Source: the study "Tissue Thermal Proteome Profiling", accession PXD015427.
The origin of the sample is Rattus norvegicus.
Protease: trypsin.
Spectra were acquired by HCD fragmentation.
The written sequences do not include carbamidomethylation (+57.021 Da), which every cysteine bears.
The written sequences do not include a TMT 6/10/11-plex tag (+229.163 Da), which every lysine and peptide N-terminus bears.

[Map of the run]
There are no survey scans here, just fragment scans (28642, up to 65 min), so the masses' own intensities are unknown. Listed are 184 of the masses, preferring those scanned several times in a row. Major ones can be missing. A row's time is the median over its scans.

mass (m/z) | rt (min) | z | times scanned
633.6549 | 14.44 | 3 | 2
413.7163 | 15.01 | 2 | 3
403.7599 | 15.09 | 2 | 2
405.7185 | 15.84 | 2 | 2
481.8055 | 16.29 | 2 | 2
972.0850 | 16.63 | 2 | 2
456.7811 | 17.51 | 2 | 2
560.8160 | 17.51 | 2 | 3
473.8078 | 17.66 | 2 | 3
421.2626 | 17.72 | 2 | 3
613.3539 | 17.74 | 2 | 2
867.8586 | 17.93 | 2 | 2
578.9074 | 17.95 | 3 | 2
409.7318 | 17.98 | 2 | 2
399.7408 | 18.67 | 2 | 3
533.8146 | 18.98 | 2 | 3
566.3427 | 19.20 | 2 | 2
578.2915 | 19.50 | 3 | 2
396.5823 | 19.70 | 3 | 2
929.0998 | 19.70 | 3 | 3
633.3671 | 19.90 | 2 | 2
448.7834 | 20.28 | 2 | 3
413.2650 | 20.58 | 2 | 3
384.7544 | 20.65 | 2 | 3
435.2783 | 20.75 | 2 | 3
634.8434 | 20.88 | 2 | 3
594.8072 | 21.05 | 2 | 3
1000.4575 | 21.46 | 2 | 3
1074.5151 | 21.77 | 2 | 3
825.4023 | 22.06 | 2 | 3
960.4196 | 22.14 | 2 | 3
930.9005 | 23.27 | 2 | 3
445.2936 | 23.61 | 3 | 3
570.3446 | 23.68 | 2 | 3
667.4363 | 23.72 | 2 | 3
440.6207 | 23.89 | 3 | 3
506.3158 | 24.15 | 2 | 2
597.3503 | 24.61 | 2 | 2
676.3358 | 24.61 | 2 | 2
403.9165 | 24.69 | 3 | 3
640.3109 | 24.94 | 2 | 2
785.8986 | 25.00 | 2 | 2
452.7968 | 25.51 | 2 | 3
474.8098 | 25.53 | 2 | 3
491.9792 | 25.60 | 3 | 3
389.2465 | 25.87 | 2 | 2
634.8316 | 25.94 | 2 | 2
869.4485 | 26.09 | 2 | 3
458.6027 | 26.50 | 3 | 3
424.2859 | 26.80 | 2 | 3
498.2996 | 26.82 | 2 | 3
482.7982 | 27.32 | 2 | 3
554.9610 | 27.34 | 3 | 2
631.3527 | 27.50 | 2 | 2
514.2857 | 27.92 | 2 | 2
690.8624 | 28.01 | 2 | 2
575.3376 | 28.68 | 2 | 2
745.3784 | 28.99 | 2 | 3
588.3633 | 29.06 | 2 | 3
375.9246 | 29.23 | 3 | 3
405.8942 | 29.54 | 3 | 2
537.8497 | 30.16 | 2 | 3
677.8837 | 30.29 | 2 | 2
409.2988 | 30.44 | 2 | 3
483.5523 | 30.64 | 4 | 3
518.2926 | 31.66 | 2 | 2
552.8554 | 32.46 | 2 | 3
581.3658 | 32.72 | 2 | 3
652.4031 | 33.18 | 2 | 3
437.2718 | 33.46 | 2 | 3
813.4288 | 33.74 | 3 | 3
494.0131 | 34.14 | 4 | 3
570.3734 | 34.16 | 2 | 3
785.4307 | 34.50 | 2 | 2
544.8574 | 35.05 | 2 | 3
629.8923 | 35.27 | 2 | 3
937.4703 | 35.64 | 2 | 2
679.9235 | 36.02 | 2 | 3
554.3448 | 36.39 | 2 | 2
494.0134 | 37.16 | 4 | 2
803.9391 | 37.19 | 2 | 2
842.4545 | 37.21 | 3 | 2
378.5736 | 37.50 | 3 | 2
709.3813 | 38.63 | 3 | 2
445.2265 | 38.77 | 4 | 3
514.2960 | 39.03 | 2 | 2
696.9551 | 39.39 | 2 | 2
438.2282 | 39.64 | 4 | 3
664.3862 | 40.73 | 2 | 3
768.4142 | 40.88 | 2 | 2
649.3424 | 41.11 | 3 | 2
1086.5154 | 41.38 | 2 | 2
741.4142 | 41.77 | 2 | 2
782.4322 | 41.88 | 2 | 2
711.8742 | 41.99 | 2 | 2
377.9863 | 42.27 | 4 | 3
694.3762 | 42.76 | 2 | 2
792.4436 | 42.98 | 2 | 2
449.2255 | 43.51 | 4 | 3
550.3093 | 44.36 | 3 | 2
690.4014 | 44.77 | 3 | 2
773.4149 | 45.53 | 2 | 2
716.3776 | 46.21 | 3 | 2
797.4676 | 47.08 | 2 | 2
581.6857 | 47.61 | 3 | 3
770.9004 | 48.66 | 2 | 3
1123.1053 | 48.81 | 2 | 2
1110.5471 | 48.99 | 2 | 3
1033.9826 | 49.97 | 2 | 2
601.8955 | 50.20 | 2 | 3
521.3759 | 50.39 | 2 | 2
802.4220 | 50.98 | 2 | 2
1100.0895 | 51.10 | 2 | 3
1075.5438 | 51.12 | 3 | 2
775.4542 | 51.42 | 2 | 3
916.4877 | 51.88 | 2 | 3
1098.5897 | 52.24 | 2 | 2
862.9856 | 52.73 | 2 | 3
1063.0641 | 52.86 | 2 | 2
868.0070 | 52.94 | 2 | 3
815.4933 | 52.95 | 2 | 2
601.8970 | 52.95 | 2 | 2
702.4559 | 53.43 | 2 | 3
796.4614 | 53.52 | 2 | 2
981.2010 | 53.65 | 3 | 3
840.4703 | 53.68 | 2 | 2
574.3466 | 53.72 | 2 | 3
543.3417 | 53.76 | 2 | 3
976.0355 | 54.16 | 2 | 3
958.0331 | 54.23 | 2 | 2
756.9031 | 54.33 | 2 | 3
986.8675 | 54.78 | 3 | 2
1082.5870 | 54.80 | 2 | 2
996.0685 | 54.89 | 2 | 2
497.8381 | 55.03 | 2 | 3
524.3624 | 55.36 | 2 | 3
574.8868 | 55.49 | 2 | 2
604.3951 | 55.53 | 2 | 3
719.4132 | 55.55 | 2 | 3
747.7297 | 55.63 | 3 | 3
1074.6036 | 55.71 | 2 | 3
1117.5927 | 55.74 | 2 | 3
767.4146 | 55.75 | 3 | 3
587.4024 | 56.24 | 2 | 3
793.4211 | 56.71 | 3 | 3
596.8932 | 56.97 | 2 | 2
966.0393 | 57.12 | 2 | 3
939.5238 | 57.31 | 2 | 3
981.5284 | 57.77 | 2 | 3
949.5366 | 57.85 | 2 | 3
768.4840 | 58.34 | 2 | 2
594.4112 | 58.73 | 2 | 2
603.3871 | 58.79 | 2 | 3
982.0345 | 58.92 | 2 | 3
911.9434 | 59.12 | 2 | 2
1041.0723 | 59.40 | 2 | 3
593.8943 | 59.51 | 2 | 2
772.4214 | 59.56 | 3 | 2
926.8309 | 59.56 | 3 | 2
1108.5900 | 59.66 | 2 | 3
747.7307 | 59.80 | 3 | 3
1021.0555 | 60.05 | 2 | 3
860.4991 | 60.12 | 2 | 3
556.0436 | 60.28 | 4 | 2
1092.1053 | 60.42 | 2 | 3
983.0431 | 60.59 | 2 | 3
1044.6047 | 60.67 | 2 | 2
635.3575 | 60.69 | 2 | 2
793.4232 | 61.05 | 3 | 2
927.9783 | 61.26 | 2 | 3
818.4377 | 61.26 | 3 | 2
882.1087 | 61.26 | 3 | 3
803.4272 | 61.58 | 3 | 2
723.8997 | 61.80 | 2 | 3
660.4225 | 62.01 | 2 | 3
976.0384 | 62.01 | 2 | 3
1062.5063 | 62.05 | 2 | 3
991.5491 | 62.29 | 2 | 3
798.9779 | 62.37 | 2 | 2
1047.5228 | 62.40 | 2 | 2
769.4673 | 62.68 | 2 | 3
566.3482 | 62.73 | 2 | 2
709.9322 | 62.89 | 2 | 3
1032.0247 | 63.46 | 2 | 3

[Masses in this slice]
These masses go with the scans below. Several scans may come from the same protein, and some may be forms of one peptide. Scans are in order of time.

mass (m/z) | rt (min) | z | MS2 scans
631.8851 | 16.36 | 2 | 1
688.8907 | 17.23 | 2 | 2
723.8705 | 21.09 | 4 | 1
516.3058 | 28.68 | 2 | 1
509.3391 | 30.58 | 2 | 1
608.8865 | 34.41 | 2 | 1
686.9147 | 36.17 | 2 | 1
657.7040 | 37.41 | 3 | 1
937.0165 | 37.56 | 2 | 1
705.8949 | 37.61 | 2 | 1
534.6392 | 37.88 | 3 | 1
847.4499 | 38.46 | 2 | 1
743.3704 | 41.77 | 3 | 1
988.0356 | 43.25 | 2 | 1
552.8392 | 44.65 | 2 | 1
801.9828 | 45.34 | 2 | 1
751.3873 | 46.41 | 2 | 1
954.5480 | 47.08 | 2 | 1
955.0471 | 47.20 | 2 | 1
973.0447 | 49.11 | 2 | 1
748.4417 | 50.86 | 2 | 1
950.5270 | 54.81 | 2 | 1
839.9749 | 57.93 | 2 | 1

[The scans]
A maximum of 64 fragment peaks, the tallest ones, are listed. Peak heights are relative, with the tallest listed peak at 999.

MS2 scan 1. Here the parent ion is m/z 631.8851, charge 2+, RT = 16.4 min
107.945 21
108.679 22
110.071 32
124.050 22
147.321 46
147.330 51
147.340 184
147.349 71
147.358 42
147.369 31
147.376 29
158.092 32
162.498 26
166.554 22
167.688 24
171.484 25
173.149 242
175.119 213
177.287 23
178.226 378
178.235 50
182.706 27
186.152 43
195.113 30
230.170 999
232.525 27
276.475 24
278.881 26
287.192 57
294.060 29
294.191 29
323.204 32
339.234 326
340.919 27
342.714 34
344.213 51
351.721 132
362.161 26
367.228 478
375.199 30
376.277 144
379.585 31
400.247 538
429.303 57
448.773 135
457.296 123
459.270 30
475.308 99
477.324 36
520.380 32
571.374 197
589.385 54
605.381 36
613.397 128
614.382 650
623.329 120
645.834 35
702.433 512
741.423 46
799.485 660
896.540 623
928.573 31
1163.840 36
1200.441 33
Match: HPPPQTK
Est. probability: 98%
Protein: DIS3-like exonuclease 2 (Dis3l2, A0A0G2K6W6)
Annotation: {"110.071": "Imm-H", "195.113": "internal-PP", "230.170": "tag ion", "339.234": "a1", "342.714": "y4-18^2+", "351.721": "y4^2+", "367.228": "b1", "376.277": "y1", "400.247": "y5^2+", "448.773": "y6^2+", "477.324": "y2", "605.381": "y3", "702.433": "y4", "799.485": "y5", "896.540": "y6"}

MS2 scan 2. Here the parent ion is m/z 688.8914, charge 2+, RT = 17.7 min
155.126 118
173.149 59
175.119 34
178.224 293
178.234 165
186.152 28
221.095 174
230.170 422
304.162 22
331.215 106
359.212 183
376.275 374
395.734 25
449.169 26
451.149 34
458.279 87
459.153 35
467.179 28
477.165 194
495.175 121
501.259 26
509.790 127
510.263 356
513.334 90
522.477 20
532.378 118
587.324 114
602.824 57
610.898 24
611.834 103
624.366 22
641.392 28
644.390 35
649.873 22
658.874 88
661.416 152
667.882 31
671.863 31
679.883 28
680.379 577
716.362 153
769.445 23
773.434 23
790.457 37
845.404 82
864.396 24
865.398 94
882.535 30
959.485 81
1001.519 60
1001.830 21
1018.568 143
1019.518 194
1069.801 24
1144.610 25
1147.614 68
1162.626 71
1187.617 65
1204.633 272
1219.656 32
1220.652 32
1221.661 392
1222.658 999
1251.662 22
Match: EVEEERK
Est. probability: 99%
Protein: DNA repair protein RAD50 (Rad50, Q9JIL8)
Annotation: {"230.170": "tag ion", "331.215": "a1", "359.212": "b1", "376.275": "y1", "395.734": "y4^2+", "458.279": "b2", "501.259": "b6^2+", "509.790": "y6^2+", "532.378": "y2", "587.324": "b3", "644.390": "y3-17", "661.416": "y3", "679.883": "parent-18^2+", "680.379": "parent-17^2+", "716.362": "b4", "773.434": "y4-17", "790.457": "y4", "845.404": "b5", "1001.519": "b6", "1018.568": "y6"}

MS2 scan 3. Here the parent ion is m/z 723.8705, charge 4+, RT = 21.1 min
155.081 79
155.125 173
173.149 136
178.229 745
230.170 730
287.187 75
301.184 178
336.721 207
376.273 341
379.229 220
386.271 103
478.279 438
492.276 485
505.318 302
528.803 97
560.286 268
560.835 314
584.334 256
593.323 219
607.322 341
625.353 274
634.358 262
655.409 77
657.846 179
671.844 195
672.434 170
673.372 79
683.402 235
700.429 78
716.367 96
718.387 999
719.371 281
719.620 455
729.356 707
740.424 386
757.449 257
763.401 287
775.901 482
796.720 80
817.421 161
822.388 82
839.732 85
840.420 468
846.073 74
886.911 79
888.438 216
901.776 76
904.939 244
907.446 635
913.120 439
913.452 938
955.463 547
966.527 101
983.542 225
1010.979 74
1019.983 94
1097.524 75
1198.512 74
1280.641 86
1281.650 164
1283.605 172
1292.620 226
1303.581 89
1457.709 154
Match: RQSVGPETEEDGEEKEEEK
Est. probability: 99%
Protein: ADP-ribosylation factor like GTPase 9 (Arl9, A0A8I6A3R6)
Annotation: {"155.081": "internal-GP", "230.170": "tag ion", "301.184": "b3^2+", "376.273": "y1", "379.229": "b5^2+", "386.271": "b1", "492.276": "b7^2+", "505.318": "y2", "560.835": "y5^2+", "584.334": "b3-17", "607.322": "b9^2+", "625.353": "y6^2+", "634.358": "y3", "671.844": "b10^2+", "672.434": "a4", "673.372": "internal-GEEK", "683.402": "b4-17", "700.429": "b4", "718.387": "y8^2+", "719.371": "parent-18^4+", "719.620": "parent-17^4+", "729.356": "b11^2+", "740.424": "b5-17", "757.449": "b5", "763.401": "y4", "775.901": "y9^2+", "796.720": "b17^3+", "822.388": "b13^2+", "839.732": "b18^3+", "840.420": "y10^2+", "886.911": "b14^2+", "904.939": "y11^2+", "955.463": "y12^2+", "966.527": "b7-17", "983.542": "b7", "1010.979": "y13-18^2+", "1019.983": "y13^2+", "1457.709": "b11"}

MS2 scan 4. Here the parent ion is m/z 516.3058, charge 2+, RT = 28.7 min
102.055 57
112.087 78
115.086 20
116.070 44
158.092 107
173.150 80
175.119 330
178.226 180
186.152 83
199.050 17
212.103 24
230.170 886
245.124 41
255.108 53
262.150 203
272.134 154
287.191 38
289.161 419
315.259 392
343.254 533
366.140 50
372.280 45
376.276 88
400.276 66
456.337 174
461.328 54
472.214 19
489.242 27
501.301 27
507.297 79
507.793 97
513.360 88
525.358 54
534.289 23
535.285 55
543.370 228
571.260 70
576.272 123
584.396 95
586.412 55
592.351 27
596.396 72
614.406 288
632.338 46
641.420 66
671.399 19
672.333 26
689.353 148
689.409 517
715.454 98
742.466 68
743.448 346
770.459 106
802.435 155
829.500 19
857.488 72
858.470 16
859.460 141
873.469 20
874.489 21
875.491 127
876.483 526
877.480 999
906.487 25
Match: ILSAENR
Est. probability: 80%
Competing matches: something else (confidence 20%)
Protein: ADP-ribosylation factor like GTPase 9 (Arl9, A0A8I6A3R6), if the peptide is right
Annotation: {"102.055": "Imm-E", "112.087": "Imm-R-17", "158.092": "y1-17", "175.119": "y1", "230.170": "tag ion", "245.124": "y4^2+", "272.134": "y2-17", "289.161": "y2", "315.259": "a1", "343.254": "b1", "456.337": "b2", "472.214": "y4-17", "489.242": "y4", "507.297": "parent-18^2+", "507.793": "parent-17^2+", "525.358": "b3-18", "543.370": "b3", "576.272": "y5", "586.412": "a4", "596.396": "b4-18", "614.406": "b4", "672.333": "y6-17", "689.353": "y6", "715.454": "a5", "743.448": "b5", "829.500": "a6", "857.488": "b6"}

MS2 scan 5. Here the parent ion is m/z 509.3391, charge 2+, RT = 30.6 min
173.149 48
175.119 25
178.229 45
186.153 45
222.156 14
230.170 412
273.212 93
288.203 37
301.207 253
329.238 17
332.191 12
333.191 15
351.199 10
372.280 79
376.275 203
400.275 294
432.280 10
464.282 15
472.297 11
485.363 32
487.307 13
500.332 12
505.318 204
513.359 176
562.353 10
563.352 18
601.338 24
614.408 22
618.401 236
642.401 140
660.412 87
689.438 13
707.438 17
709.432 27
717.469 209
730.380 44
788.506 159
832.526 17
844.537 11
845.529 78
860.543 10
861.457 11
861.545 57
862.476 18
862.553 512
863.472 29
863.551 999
Match: not identified

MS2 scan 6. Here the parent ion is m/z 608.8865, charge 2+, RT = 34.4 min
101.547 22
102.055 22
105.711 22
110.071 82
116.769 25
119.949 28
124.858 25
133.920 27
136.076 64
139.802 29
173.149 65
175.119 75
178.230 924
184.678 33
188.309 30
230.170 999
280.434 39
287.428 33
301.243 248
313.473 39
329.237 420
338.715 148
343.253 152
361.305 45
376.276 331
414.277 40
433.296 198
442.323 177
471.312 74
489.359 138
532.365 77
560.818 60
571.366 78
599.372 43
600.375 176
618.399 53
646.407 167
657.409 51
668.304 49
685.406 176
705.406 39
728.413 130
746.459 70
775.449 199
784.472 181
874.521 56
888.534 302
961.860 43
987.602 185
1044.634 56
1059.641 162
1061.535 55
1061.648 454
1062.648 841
Match: VIENVGK
Est. probability: 99%
Protein: Cytochrome b5 reductase 4 (Cyb5r4, Q68EJ0)
Annotation: {"102.055": "Imm-E", "230.170": "tag ion", "301.243": "a1", "329.237": "b1", "376.276": "y1", "433.296": "y2", "442.323": "b2", "532.365": "y3", "571.366": "b3", "600.375": "parent-17^2+", "646.407": "y4", "657.409": "a4", "685.406": "b4", "775.449": "y5", "784.472": "b5", "888.534": "y6"}

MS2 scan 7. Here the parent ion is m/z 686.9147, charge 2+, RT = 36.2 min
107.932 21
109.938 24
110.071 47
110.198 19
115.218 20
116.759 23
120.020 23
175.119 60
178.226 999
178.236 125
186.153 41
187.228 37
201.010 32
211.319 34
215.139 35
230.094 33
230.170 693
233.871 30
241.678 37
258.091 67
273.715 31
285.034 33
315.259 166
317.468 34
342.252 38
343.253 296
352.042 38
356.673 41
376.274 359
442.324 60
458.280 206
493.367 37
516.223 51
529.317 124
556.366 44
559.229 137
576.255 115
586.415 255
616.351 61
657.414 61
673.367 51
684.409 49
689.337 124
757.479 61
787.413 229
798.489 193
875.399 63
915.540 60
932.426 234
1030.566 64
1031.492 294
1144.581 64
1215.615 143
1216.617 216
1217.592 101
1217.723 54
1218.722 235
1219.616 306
Match: LDASGNPIK
Est. probability: 99%
Protein: Dynein axonemal heavy chain 17 (Dnah17, D4A599)
Annotation: {"230.170": "tag ion", "315.259": "a1", "343.253": "b1", "376.274": "y1", "458.280": "b2", "529.317": "b3", "586.415": "y3", "616.351": "b4", "673.367": "b5", "757.479": "y5", "787.413": "b6", "915.540": "y7", "1030.566": "y8"}
Another precursor seems to contribute: LVGGEIPCSGR, 2+, precursor 687.38. Ions: y1 175.119, b2 442.324, b4 556.366, y5 576.255, y6 689.337, b6 798.489, y8 875.399, y9 932.426, y10 1031.492

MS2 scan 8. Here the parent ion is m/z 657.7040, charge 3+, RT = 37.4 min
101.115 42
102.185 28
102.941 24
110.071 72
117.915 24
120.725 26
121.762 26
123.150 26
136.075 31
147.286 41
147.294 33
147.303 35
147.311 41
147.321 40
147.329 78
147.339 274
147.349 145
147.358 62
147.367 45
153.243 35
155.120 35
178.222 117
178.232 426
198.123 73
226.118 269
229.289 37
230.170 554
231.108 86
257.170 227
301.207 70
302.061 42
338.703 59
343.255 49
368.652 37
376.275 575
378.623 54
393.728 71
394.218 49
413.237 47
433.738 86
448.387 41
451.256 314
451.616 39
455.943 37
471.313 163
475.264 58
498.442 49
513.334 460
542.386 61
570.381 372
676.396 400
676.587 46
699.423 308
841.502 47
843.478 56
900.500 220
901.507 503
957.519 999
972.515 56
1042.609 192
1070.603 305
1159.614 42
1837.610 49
Match: ALGVESGGGLPQYHK
Est. probability: 99%
Protein: [F-actin]-monooxygenase MICAL1 (Mical1, D3ZBP4)
Annotation: {"110.071": "Imm-H", "136.075": "Imm-Y", "198.123": "internal-PQ-28", "226.118": "internal-PQ", "230.170": "tag ion", "257.170": "y2^2+", "301.207": "b1", "338.703": "y3^2+", "376.275": "y1", "394.218": "y4-17^2+", "451.256": "y5^2+", "471.313": "b3", "513.334": "y2", "542.386": "a4", "570.381": "b4", "676.396": "y3", "699.423": "b5", "843.478": "b7", "900.500": "b8", "901.507": "y5", "957.519": "b9", "1042.609": "a10", "1070.603": "b10"}

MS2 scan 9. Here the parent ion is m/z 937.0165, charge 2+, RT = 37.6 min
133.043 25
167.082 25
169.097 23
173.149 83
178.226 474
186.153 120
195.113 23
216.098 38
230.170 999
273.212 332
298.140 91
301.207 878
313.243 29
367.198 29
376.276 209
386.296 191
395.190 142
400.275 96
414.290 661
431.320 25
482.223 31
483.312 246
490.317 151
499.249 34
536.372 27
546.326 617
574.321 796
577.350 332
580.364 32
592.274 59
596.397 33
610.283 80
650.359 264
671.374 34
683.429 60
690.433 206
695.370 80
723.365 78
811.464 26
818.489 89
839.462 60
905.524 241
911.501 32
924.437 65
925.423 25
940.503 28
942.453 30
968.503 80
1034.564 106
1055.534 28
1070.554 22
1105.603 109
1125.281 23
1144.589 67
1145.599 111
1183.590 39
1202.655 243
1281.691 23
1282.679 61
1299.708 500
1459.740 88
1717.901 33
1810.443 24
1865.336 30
Match: ALCPPAESQLSNK
Est. probability: 99%
Protein: Signal transducing adapter molecule 2 (Stam2, Q5XHY7)
Annotation: {"133.043": "Imm-C(cam)", "169.097": "internal-PA", "195.113": "internal-PP", "216.098": "internal-SQ", "230.170": "tag ion", "273.212": "a1", "298.140": "internal-PAE", "301.207": "b1", "376.276": "y1", "386.296": "a2", "395.190": "internal-PPAE", "414.290": "b2", "482.223": "internal-PPAES", "490.317": "y2", "546.326": "a3", "574.321": "b3", "577.350": "y3", "610.283": "internal-PPAESQ", "650.359": "y10^2+", "671.374": "b4", "690.433": "y4", "811.464": "a6", "818.489": "y5", "839.462": "b6", "905.524": "y6", "968.503": "b7", "1034.564": "y7", "1055.534": "b8", "1105.603": "y8", "1183.590": "b9", "1202.655": "y9", "1281.691": "y10-18", "1282.679": "y10-17", "1299.708": "y10", "1459.740": "y11"}

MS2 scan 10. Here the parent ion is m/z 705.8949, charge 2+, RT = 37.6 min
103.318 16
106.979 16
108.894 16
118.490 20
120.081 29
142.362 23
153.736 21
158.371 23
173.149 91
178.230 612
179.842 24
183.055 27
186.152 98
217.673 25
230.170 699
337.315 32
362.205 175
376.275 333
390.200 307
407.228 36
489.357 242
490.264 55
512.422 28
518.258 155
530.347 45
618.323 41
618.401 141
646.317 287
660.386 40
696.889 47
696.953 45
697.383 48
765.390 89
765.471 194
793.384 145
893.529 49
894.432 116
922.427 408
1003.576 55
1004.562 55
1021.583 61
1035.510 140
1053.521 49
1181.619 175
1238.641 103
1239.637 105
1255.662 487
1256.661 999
Match: CQQFELK
Est. probability: 99%
Protein: Dynein axonemal heavy chain 17 (Dnah17, D4A599)
Annotation: {"120.081": "Imm-F", "230.170": "tag ion", "362.205": "a1", "376.275": "y1", "390.200": "b1", "489.357": "y2", "490.264": "a2", "518.258": "b2", "618.323": "a3", "618.401": "y3", "646.317": "b3", "696.889": "parent-18^2+", "697.383": "parent-17^2+", "765.390": "a4", "765.471": "y4", "793.384": "b4", "893.529": "y5", "894.432": "a5", "922.427": "b5", "1003.576": "y6-18", "1004.562": "y6-17", "1021.583": "y6", "1035.510": "b6"}

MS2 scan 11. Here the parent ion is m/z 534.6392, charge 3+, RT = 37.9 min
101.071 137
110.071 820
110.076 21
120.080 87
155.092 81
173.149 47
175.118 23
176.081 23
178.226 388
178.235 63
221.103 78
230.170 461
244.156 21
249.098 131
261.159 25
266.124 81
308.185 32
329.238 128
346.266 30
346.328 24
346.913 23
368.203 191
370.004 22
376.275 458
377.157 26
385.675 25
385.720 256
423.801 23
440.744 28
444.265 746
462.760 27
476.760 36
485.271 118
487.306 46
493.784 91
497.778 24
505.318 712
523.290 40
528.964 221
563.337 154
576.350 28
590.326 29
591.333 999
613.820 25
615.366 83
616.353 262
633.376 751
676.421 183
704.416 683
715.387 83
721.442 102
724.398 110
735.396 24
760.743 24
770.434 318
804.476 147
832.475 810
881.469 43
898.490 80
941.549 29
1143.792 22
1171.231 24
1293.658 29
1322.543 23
Match: VDFLQHQEK
Est. probability: 99%
Protein: RNA binding motif protein 26 (Rbm26, D3ZRC3)
Annotation: {"101.071": "Imm-Q", "110.071": "Imm-H", "120.080": "Imm-F", "230.170": "tag ion", "244.156": "y2-18^2+", "261.159": "internal-FL", "266.124": "internal-QH", "308.185": "y3-18^2+", "329.238": "b1", "376.275": "y1", "385.720": "y4^2+", "440.744": "y5-18^2+", "444.265": "b2", "476.760": "b6-17^2+", "485.271": "b6^2+", "487.306": "y2-18", "497.778": "y6-17^2+", "505.318": "y2", "528.964": "parent-17^3+", "563.337": "a3", "591.333": "b3", "613.820": "b8^2+", "615.366": "y3-18", "616.353": "y3-17", "633.376": "y3", "676.421": "a4", "704.416": "b4", "770.434": "y4", "804.476": "a5", "832.475": "b5", "881.469": "y5-17", "898.490": "y5"}

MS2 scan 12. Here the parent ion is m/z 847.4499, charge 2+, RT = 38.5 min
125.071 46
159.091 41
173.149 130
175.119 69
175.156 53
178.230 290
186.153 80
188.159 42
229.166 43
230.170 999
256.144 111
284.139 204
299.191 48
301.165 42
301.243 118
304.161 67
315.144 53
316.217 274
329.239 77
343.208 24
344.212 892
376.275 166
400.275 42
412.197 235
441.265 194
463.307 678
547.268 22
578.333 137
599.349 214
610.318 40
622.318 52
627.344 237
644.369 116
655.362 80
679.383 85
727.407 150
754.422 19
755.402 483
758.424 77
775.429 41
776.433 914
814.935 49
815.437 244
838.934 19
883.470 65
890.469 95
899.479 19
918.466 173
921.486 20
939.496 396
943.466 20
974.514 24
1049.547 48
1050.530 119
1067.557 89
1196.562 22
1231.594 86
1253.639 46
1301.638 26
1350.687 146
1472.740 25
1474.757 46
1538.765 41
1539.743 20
Match: NPWQYPTDSK
Est. probability: 99%
Protein: 2-hydroxyacyl-CoA lyase 1 (Hacl1, Q8CHM7)
Annotation: {"159.091": "Imm-W", "230.170": "tag ion", "256.144": "internal-PW-28", "284.139": "internal-PW", "315.144": "internal-WQ", "316.217": "a1", "344.212": "b1", "376.275": "y1", "412.197": "internal-PWQ", "441.265": "b2", "463.307": "y2", "578.333": "y3", "599.349": "a3", "610.318": "b3-17", "627.344": "b3", "679.383": "y4", "727.407": "a4", "755.402": "b4", "758.424": "y5-18", "776.433": "y5", "838.934": "parent-17^2+", "890.469": "a5", "918.466": "b5", "921.486": "y6-18", "939.496": "y6", "1049.547": "y7-18", "1050.530": "y7-17", "1067.557": "y7", "1231.594": "b8", "1253.639": "y8", "1350.687": "y9"}

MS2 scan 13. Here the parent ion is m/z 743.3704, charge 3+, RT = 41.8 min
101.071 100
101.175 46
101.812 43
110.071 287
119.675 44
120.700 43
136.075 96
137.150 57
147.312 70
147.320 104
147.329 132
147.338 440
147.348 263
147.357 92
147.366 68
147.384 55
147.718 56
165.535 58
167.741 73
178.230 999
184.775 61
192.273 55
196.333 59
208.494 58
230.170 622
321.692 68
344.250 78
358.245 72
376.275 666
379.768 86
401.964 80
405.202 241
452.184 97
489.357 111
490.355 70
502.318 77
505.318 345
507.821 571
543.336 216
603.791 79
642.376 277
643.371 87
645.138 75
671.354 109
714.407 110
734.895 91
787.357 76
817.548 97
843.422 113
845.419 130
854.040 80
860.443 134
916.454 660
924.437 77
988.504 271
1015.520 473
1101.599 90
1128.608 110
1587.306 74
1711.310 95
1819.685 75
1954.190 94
Match: no confident match

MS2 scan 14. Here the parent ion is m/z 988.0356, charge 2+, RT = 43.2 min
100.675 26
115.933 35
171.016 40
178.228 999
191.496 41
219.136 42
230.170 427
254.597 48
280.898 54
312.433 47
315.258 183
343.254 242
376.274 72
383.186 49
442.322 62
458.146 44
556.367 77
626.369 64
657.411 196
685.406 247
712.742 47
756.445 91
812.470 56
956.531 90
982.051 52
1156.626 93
Match: LVNEAPM[+15.9949]YSVYSK
Est. probability: 99%
Protein: Signal transducing adapter molecule 2 (Stam2, Q5XHY7)
Annotation: {"230.170": "tag ion", "315.258": "a1", "343.254": "b1", "376.274": "y1", "442.322": "b2", "556.367": "b3", "626.369": "y3", "657.411": "a4", "685.406": "b4", "756.445": "b5", "812.470": "y5"}

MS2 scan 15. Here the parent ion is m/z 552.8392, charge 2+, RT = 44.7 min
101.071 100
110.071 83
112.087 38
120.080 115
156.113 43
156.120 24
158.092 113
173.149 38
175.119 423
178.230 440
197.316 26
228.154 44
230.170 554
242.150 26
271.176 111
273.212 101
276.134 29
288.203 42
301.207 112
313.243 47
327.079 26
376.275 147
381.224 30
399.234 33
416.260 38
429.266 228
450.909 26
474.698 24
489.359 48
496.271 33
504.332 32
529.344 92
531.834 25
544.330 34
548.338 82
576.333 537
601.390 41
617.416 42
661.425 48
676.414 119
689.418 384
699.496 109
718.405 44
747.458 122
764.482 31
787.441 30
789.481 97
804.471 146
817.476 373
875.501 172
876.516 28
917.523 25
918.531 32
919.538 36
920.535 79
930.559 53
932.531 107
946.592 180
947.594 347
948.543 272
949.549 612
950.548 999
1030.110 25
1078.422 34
Match: AQFLQLR
Est. probability: 99%
Protein: Ribosomal oxygenase 2 (Riox2, Q8CFC1)
Annotation: {"101.071": "Imm-Q", "112.087": "Imm-R-17", "120.080": "Imm-F", "158.092": "y1-17", "175.119": "y1", "230.170": "tag ion", "271.176": "y2-17", "273.212": "a1", "288.203": "y2", "301.207": "b1", "399.234": "y3-17", "416.260": "y3", "429.266": "b2", "529.344": "y4", "544.330": "parent-17^2+", "548.338": "a3", "576.333": "b3", "661.425": "a4", "676.414": "y5", "689.418": "b4", "787.441": "y6-17", "789.481": "a5", "804.471": "y6", "817.476": "b5", "930.559": "b6"}

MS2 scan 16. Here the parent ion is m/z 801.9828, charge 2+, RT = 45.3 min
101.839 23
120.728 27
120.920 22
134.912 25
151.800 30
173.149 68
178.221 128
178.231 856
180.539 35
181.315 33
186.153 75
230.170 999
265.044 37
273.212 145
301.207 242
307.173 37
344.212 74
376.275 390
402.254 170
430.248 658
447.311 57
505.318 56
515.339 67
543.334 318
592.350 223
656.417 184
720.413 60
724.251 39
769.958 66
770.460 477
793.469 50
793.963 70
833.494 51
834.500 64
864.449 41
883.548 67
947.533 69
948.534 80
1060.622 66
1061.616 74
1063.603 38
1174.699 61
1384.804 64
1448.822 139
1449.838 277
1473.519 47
Match: AEILNLQSEK
Est. probability: 90%
Protein: DNA repair protein RAD50 (Rad50, Q9JIL8)
Annotation: {"230.170": "tag ion", "273.212": "a1", "301.207": "b1", "376.275": "y1", "402.254": "a2", "430.248": "b2", "505.318": "y2", "515.339": "a3", "543.334": "b3", "592.350": "y3", "656.417": "b4", "720.413": "y4", "770.460": "b5", "793.469": "parent-17^2+", "833.494": "y5", "883.548": "b6", "947.533": "y6", "948.534": "y6 isotope", "1060.622": "y7", "1061.616": "y7 isotope"}

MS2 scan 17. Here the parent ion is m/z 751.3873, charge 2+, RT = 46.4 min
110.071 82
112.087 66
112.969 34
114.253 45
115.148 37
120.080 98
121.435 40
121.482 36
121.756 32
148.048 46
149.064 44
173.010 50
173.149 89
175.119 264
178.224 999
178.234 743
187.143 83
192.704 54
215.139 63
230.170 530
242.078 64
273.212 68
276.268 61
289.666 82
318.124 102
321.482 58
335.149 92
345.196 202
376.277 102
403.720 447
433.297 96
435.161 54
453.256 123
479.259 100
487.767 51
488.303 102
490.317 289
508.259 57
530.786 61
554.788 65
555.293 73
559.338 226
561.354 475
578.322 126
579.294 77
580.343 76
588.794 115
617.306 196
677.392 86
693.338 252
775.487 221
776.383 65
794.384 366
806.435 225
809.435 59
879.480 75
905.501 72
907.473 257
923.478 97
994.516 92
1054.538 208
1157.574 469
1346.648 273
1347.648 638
Match: DYANTLFICR
Est. probability: 99%
Protein: DIS3-like exonuclease 2 (Dis3l2, A0A0G2K6W6)
Annotation: {"112.087": "Imm-R-17", "120.080": "Imm-F", "175.119": "y1", "230.170": "tag ion", "318.124": "y2-17", "335.149": "y2", "345.196": "b1", "508.259": "b2", "579.294": "b3", "693.338": "b4", "776.383": "b5-18", "794.384": "b5", "809.435": "y6", "879.480": "a6", "907.473": "b6", "923.478": "y7", "994.516": "y8", "1054.538": "b7", "1157.574": "y9"}
Another precursor seems to contribute: NHVVEVSDSGLITIAGGK, 3+, precursor 752.10. Ions: y1 376.277, y2 433.297, y3 490.317, y4 561.354, b3 580.343, y6 775.487

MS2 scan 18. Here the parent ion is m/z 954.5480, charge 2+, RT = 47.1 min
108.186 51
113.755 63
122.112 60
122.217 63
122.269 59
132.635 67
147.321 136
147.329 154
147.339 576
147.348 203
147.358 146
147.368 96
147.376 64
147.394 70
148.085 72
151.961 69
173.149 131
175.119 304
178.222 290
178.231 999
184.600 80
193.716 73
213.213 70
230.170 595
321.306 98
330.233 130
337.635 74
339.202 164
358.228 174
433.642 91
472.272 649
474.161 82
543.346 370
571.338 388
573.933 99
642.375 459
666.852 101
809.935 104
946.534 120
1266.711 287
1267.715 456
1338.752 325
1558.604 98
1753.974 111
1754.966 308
Match: QNVAPLQANEVNILR
Est. probability: 90%
Protein: Dynein axonemal heavy chain 17 (Dnah17, D4A599)
Annotation: {"175.119": "y1", "230.170": "tag ion", "330.233": "a1", "339.202": "internal-PLQ", "358.228": "b1", "472.272": "b2", "543.346": "a3", "571.338": "b3", "642.375": "b4", "1266.711": "y11"}

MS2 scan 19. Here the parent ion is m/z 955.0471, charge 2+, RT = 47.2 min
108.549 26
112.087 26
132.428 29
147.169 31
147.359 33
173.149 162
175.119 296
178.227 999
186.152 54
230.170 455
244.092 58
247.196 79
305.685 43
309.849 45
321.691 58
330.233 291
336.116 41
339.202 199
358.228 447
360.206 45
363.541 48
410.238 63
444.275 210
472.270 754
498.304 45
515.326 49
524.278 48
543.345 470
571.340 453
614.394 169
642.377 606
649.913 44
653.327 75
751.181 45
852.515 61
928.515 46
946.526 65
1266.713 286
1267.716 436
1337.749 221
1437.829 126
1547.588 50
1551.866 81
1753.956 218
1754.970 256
Match: QNVAPLQANEVNILR isolated at M+1
Est. probability: 99%
Protein: Dynein axonemal heavy chain 17 (Dnah17, D4A599)
Annotation: {"112.087": "Imm-R-17", "175.119": "y1", "230.170": "tag ion", "244.092": "internal-NE", "330.233": "a1", "339.202": "internal-PLQ", "358.228": "b1", "410.238": "internal-APLQ", "444.275": "a2", "472.270": "b2", "498.304": "y4-17", "515.326": "y4", "524.278": "internal-PLQAN", "543.345": "a3", "571.340": "b3", "614.394": "y5", "642.377": "b4", "653.327": "internal-PLQANE", "852.515": "b6", "928.515": "y8", "1266.713": "y11", "1267.716": "y11 isotope", "1337.749": "y12"}

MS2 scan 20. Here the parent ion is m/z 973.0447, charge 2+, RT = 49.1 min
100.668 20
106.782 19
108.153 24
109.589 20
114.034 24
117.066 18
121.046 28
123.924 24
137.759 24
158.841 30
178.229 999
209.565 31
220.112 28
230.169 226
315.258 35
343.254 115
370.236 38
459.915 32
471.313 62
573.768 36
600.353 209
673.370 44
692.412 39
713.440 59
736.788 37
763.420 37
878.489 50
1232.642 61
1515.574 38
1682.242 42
Match: LQELPEQWTNTK
Est. probability: 99%
Protein: Dynein axonemal heavy chain 17 (Dnah17, D4A599)
Annotation: {"230.169": "tag ion", "315.258": "a1", "343.254": "b1", "471.313": "b2", "600.353": "b3", "673.370": "y9^2+", "692.412": "y4", "713.440": "b4", "878.489": "y5", "1232.642": "y8"}

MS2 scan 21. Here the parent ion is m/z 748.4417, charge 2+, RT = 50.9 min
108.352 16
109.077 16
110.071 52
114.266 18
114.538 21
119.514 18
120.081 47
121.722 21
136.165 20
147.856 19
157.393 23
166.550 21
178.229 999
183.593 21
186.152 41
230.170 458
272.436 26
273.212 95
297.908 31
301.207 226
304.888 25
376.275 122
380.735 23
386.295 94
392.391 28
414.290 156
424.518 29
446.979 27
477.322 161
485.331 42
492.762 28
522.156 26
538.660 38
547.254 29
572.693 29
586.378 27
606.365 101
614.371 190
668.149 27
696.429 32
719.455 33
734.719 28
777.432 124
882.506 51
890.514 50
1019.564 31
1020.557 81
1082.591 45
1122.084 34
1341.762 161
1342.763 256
Match: ALAEYLETK
Est. probability: 99%
Protein: Dynein axonemal heavy chain 17 (Dnah17, D4A599)
Annotation: {"230.170": "tag ion", "273.212": "a1", "301.207": "b1", "376.275": "y1", "386.295": "a2", "414.290": "b2", "477.322": "y2", "485.331": "b3", "586.378": "a4", "606.365": "y3", "614.371": "b4", "719.455": "y4", "777.432": "b5", "882.506": "y5", "890.514": "b6", "1019.564": "b7", "1082.591": "y7"}

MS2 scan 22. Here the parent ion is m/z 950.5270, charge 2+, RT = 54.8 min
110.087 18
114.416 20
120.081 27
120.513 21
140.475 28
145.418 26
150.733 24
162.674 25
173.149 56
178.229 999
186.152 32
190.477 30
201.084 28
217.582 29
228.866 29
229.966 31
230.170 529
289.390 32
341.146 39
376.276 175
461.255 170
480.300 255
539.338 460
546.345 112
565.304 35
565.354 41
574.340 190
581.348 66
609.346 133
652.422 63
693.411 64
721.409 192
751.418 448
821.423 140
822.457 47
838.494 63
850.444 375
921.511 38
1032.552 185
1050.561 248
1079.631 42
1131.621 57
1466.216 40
Match: SGSLFEVTVPDYK
Est. probability: 99%
Protein: Dynein axonemal heavy chain 17 (Dnah17, D4A599)
Annotation: {"120.081": "Imm-F", "230.170": "tag ion", "376.276": "y1", "461.255": "b3", "539.338": "y2", "546.345": "a4", "574.340": "b4", "693.411": "a5", "721.409": "b5", "751.418": "y4", "822.457": "a6", "850.444": "b6", "1032.552": "b8-18", "1050.561": "b8", "1131.621": "b9-18"}

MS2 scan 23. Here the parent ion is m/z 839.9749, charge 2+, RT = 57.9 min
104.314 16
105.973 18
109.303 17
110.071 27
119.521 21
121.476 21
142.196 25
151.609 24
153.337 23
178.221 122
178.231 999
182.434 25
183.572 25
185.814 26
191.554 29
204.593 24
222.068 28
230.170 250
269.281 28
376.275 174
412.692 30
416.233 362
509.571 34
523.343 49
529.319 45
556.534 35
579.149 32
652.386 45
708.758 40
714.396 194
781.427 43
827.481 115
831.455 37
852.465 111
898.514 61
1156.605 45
Match: ADIANLAEEFK
Est. probability: 99%
Protein: Aconitate hydratase, mitochondrial (Aco2, Q9ER34)
Annotation: {"230.170": "tag ion", "376.275": "y1", "416.233": "b2", "523.343": "y2", "529.319": "b3", "652.386": "y3", "714.396": "b5", "781.427": "y4", "827.481": "b6", "831.455": "parent-17^2+", "852.465": "y5", "898.514": "b7", "1156.605": "b9"}

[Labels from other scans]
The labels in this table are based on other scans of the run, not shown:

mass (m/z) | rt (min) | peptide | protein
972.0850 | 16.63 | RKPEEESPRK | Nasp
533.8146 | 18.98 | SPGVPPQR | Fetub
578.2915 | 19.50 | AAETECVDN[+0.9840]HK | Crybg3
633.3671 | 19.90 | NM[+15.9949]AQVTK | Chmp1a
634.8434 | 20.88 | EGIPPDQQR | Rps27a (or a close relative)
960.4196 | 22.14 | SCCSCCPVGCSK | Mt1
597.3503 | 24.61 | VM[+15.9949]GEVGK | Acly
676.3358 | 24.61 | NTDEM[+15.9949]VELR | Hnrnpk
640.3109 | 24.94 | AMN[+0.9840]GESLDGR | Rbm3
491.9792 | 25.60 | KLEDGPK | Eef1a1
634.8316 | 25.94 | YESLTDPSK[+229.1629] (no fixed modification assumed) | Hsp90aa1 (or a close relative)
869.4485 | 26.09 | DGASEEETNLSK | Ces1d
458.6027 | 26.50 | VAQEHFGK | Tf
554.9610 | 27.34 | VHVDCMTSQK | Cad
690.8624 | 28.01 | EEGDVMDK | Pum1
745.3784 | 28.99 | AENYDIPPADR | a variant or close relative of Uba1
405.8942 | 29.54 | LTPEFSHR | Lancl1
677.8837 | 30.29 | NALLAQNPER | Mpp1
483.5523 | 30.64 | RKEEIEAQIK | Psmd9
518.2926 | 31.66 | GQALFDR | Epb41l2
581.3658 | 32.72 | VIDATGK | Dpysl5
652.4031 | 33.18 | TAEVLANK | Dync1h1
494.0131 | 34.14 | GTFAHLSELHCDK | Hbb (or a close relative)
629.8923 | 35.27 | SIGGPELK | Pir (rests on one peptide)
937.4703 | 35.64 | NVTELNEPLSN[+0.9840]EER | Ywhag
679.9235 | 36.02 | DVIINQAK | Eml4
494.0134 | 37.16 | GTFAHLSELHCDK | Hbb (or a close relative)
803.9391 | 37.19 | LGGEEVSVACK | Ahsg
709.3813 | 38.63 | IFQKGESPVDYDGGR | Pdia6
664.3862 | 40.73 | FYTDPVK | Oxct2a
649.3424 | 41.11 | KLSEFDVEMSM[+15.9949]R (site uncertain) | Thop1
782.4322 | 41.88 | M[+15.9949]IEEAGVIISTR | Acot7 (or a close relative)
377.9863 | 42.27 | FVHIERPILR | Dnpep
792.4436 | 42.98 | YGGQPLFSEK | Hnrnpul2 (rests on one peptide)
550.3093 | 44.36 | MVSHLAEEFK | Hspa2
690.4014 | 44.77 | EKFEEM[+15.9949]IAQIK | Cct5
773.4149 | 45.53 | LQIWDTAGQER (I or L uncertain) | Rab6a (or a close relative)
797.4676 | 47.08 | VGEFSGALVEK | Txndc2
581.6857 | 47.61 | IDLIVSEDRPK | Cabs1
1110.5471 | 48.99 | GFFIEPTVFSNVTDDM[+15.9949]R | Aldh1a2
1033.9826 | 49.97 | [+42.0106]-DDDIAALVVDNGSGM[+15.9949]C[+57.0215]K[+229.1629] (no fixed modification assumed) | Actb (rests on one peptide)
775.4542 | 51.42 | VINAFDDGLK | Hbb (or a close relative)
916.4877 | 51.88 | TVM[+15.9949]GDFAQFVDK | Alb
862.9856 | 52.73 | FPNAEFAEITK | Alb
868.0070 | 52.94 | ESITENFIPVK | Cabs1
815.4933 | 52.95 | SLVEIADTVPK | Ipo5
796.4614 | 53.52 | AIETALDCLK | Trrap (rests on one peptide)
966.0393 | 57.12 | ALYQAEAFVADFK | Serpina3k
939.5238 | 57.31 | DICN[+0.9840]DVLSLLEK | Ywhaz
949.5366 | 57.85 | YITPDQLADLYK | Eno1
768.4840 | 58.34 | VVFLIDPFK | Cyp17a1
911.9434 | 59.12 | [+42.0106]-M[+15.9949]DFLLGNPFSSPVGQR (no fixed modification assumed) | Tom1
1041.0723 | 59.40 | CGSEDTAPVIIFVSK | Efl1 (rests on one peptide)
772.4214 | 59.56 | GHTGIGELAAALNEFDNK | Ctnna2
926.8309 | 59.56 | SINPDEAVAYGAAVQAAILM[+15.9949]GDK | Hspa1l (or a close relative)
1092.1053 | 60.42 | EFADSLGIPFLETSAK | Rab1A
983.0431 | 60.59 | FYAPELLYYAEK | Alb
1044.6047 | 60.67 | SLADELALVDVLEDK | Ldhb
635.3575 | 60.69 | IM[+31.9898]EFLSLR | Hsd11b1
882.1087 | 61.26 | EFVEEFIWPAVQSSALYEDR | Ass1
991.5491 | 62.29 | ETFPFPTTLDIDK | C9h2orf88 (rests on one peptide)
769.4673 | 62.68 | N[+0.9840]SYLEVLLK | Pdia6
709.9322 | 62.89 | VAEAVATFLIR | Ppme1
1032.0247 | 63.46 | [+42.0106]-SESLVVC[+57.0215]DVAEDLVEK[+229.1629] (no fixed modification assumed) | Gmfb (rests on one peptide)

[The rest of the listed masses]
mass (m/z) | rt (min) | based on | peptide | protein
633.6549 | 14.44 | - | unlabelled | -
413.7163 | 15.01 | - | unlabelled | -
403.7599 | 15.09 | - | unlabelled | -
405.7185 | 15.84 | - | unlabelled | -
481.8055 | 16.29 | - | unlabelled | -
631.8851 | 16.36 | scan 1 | HPPPQTK | Dis3l2
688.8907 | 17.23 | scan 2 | EVEEERK | Rad50
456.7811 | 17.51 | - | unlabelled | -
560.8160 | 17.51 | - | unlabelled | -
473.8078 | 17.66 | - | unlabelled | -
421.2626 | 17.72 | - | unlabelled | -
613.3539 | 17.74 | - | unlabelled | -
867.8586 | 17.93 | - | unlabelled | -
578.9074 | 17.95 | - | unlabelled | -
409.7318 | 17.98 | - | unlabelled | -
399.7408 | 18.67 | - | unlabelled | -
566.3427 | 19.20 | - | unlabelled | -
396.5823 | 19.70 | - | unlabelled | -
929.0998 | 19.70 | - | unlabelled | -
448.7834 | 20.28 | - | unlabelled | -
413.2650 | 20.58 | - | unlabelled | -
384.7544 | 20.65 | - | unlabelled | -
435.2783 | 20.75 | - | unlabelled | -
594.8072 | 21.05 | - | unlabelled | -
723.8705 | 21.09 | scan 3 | RQSVGPETEEDGEEKEEEK | Arl9
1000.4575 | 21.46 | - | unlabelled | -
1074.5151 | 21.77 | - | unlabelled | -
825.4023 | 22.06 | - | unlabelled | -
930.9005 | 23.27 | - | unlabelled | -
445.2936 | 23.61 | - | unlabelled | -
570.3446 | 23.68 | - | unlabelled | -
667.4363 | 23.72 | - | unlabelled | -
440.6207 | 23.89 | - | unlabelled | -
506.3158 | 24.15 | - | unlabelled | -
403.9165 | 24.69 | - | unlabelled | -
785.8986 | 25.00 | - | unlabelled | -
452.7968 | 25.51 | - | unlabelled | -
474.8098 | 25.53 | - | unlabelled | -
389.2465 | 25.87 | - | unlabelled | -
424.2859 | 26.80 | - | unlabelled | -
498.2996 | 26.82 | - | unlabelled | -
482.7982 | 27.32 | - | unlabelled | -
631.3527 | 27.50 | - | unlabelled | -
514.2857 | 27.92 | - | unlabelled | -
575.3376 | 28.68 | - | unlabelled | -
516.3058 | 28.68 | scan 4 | ILSAENR (uncertain) | Arl9, if the peptide is right
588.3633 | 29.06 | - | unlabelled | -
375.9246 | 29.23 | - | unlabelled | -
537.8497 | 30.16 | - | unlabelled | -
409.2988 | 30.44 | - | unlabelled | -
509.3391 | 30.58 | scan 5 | unlabelled | -
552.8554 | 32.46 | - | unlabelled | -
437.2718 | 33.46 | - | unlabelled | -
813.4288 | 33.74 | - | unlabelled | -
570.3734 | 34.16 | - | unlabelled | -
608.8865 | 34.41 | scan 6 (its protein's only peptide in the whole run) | VIENVGK | Cyb5r4 (rests on one peptide)
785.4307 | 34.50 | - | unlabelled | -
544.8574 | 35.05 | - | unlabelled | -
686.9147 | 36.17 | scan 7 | LDASGNPIK | Dnah17
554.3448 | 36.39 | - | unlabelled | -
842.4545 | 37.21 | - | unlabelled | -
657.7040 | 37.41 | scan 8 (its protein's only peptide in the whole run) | ALGVESGGGLPQYHK | Mical1 (rests on one peptide)
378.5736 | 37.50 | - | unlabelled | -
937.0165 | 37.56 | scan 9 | ALCPPAESQLSNK | Stam2
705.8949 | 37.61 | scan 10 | CQQFELK | Dnah17
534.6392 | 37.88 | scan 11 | VDFLQHQEK | Rbm26
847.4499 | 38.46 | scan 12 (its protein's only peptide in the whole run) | NPWQYPTDSK | Hacl1 (rests on one peptide)
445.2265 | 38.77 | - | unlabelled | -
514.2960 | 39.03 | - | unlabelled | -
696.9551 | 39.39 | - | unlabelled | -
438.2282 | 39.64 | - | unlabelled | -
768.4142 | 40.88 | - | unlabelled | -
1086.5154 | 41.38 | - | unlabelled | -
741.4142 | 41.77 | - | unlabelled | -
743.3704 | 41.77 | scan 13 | unlabelled | -
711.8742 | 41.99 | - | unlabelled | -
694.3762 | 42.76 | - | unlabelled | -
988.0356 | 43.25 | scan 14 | LVNEAPM[+15.9949]YSVYSK | Stam2
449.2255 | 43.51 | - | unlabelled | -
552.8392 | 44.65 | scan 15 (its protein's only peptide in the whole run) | AQFLQLR | Riox2 (rests on one peptide)
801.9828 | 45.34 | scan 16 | AEILNLQSEK | Rad50
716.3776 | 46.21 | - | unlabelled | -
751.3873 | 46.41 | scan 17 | DYANTLFICR | Dis3l2
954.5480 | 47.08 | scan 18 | QNVAPLQANEVNILR | Dnah17
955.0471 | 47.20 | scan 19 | QNVAPLQANEVNILR isolated at M+1 | Dnah17
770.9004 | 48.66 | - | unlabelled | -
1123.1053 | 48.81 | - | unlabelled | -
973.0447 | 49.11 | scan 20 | LQELPEQWTNTK | Dnah17
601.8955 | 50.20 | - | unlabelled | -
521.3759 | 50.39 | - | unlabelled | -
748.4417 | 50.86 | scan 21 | ALAEYLETK | Dnah17
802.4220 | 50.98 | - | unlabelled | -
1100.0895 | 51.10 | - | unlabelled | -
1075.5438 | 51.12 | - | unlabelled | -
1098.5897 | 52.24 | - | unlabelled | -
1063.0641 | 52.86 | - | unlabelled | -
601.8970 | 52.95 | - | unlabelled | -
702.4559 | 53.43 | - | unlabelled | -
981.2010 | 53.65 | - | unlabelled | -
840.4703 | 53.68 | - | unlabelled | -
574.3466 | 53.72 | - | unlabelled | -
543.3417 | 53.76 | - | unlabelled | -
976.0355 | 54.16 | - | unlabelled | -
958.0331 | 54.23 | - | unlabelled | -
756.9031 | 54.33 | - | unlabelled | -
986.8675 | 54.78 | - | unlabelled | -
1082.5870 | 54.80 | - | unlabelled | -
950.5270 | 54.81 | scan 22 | SGSLFEVTVPDYK | Dnah17
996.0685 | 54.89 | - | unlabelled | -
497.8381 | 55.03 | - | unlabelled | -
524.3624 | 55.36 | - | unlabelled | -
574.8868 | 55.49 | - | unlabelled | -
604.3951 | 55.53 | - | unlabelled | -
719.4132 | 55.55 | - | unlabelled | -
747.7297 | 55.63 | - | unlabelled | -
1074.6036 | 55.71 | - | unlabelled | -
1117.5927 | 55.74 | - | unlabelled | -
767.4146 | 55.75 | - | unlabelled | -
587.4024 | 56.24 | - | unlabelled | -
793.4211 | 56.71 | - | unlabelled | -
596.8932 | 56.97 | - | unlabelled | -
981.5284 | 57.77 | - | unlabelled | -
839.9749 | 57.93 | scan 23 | ADIANLAEEFK | Aco2
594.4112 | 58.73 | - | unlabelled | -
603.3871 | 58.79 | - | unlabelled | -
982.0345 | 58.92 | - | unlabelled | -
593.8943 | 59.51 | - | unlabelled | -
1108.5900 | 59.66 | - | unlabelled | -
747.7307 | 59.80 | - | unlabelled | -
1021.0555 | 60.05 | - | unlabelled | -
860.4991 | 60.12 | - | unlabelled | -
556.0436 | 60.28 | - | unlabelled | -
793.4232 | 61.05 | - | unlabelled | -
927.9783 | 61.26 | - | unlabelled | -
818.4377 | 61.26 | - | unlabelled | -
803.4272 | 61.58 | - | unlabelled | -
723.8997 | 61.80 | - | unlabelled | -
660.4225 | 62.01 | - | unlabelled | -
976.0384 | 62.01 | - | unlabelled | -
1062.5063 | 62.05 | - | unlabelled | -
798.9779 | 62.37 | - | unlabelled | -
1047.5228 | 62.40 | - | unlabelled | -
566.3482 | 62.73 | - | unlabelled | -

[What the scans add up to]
- Scans 1 and 17: 2 peptides of DIS3-like exonuclease 2 (Dis3l2, A0A0G2K6W6). These scans cover residues 307-316 and 622-628 of its 890 residues.
- Scans 2 and 16: 2 peptides of DNA repair protein RAD50 (Rad50, Q9JIL8). These scans cover residues 502-511 and 1033-1039 of its 1312 residues.
- Scans 7, 10, 18, 19, 20, 21 and 22: 6 peptides of Dynein axonemal heavy chain 17 (Dnah17, D4A599). These scans cover residues 1165-1176, 1184-1198, 1201-1207, 1252-1264, 1563-1571 and 1617-1625 of its 4459 residues.
- Scans 9 and 14: 2 peptides of Signal transducing adapter molecule 2 (Stam2, Q5XHY7). These scans cover residues 190-202 and 364-376 of its 523 residues.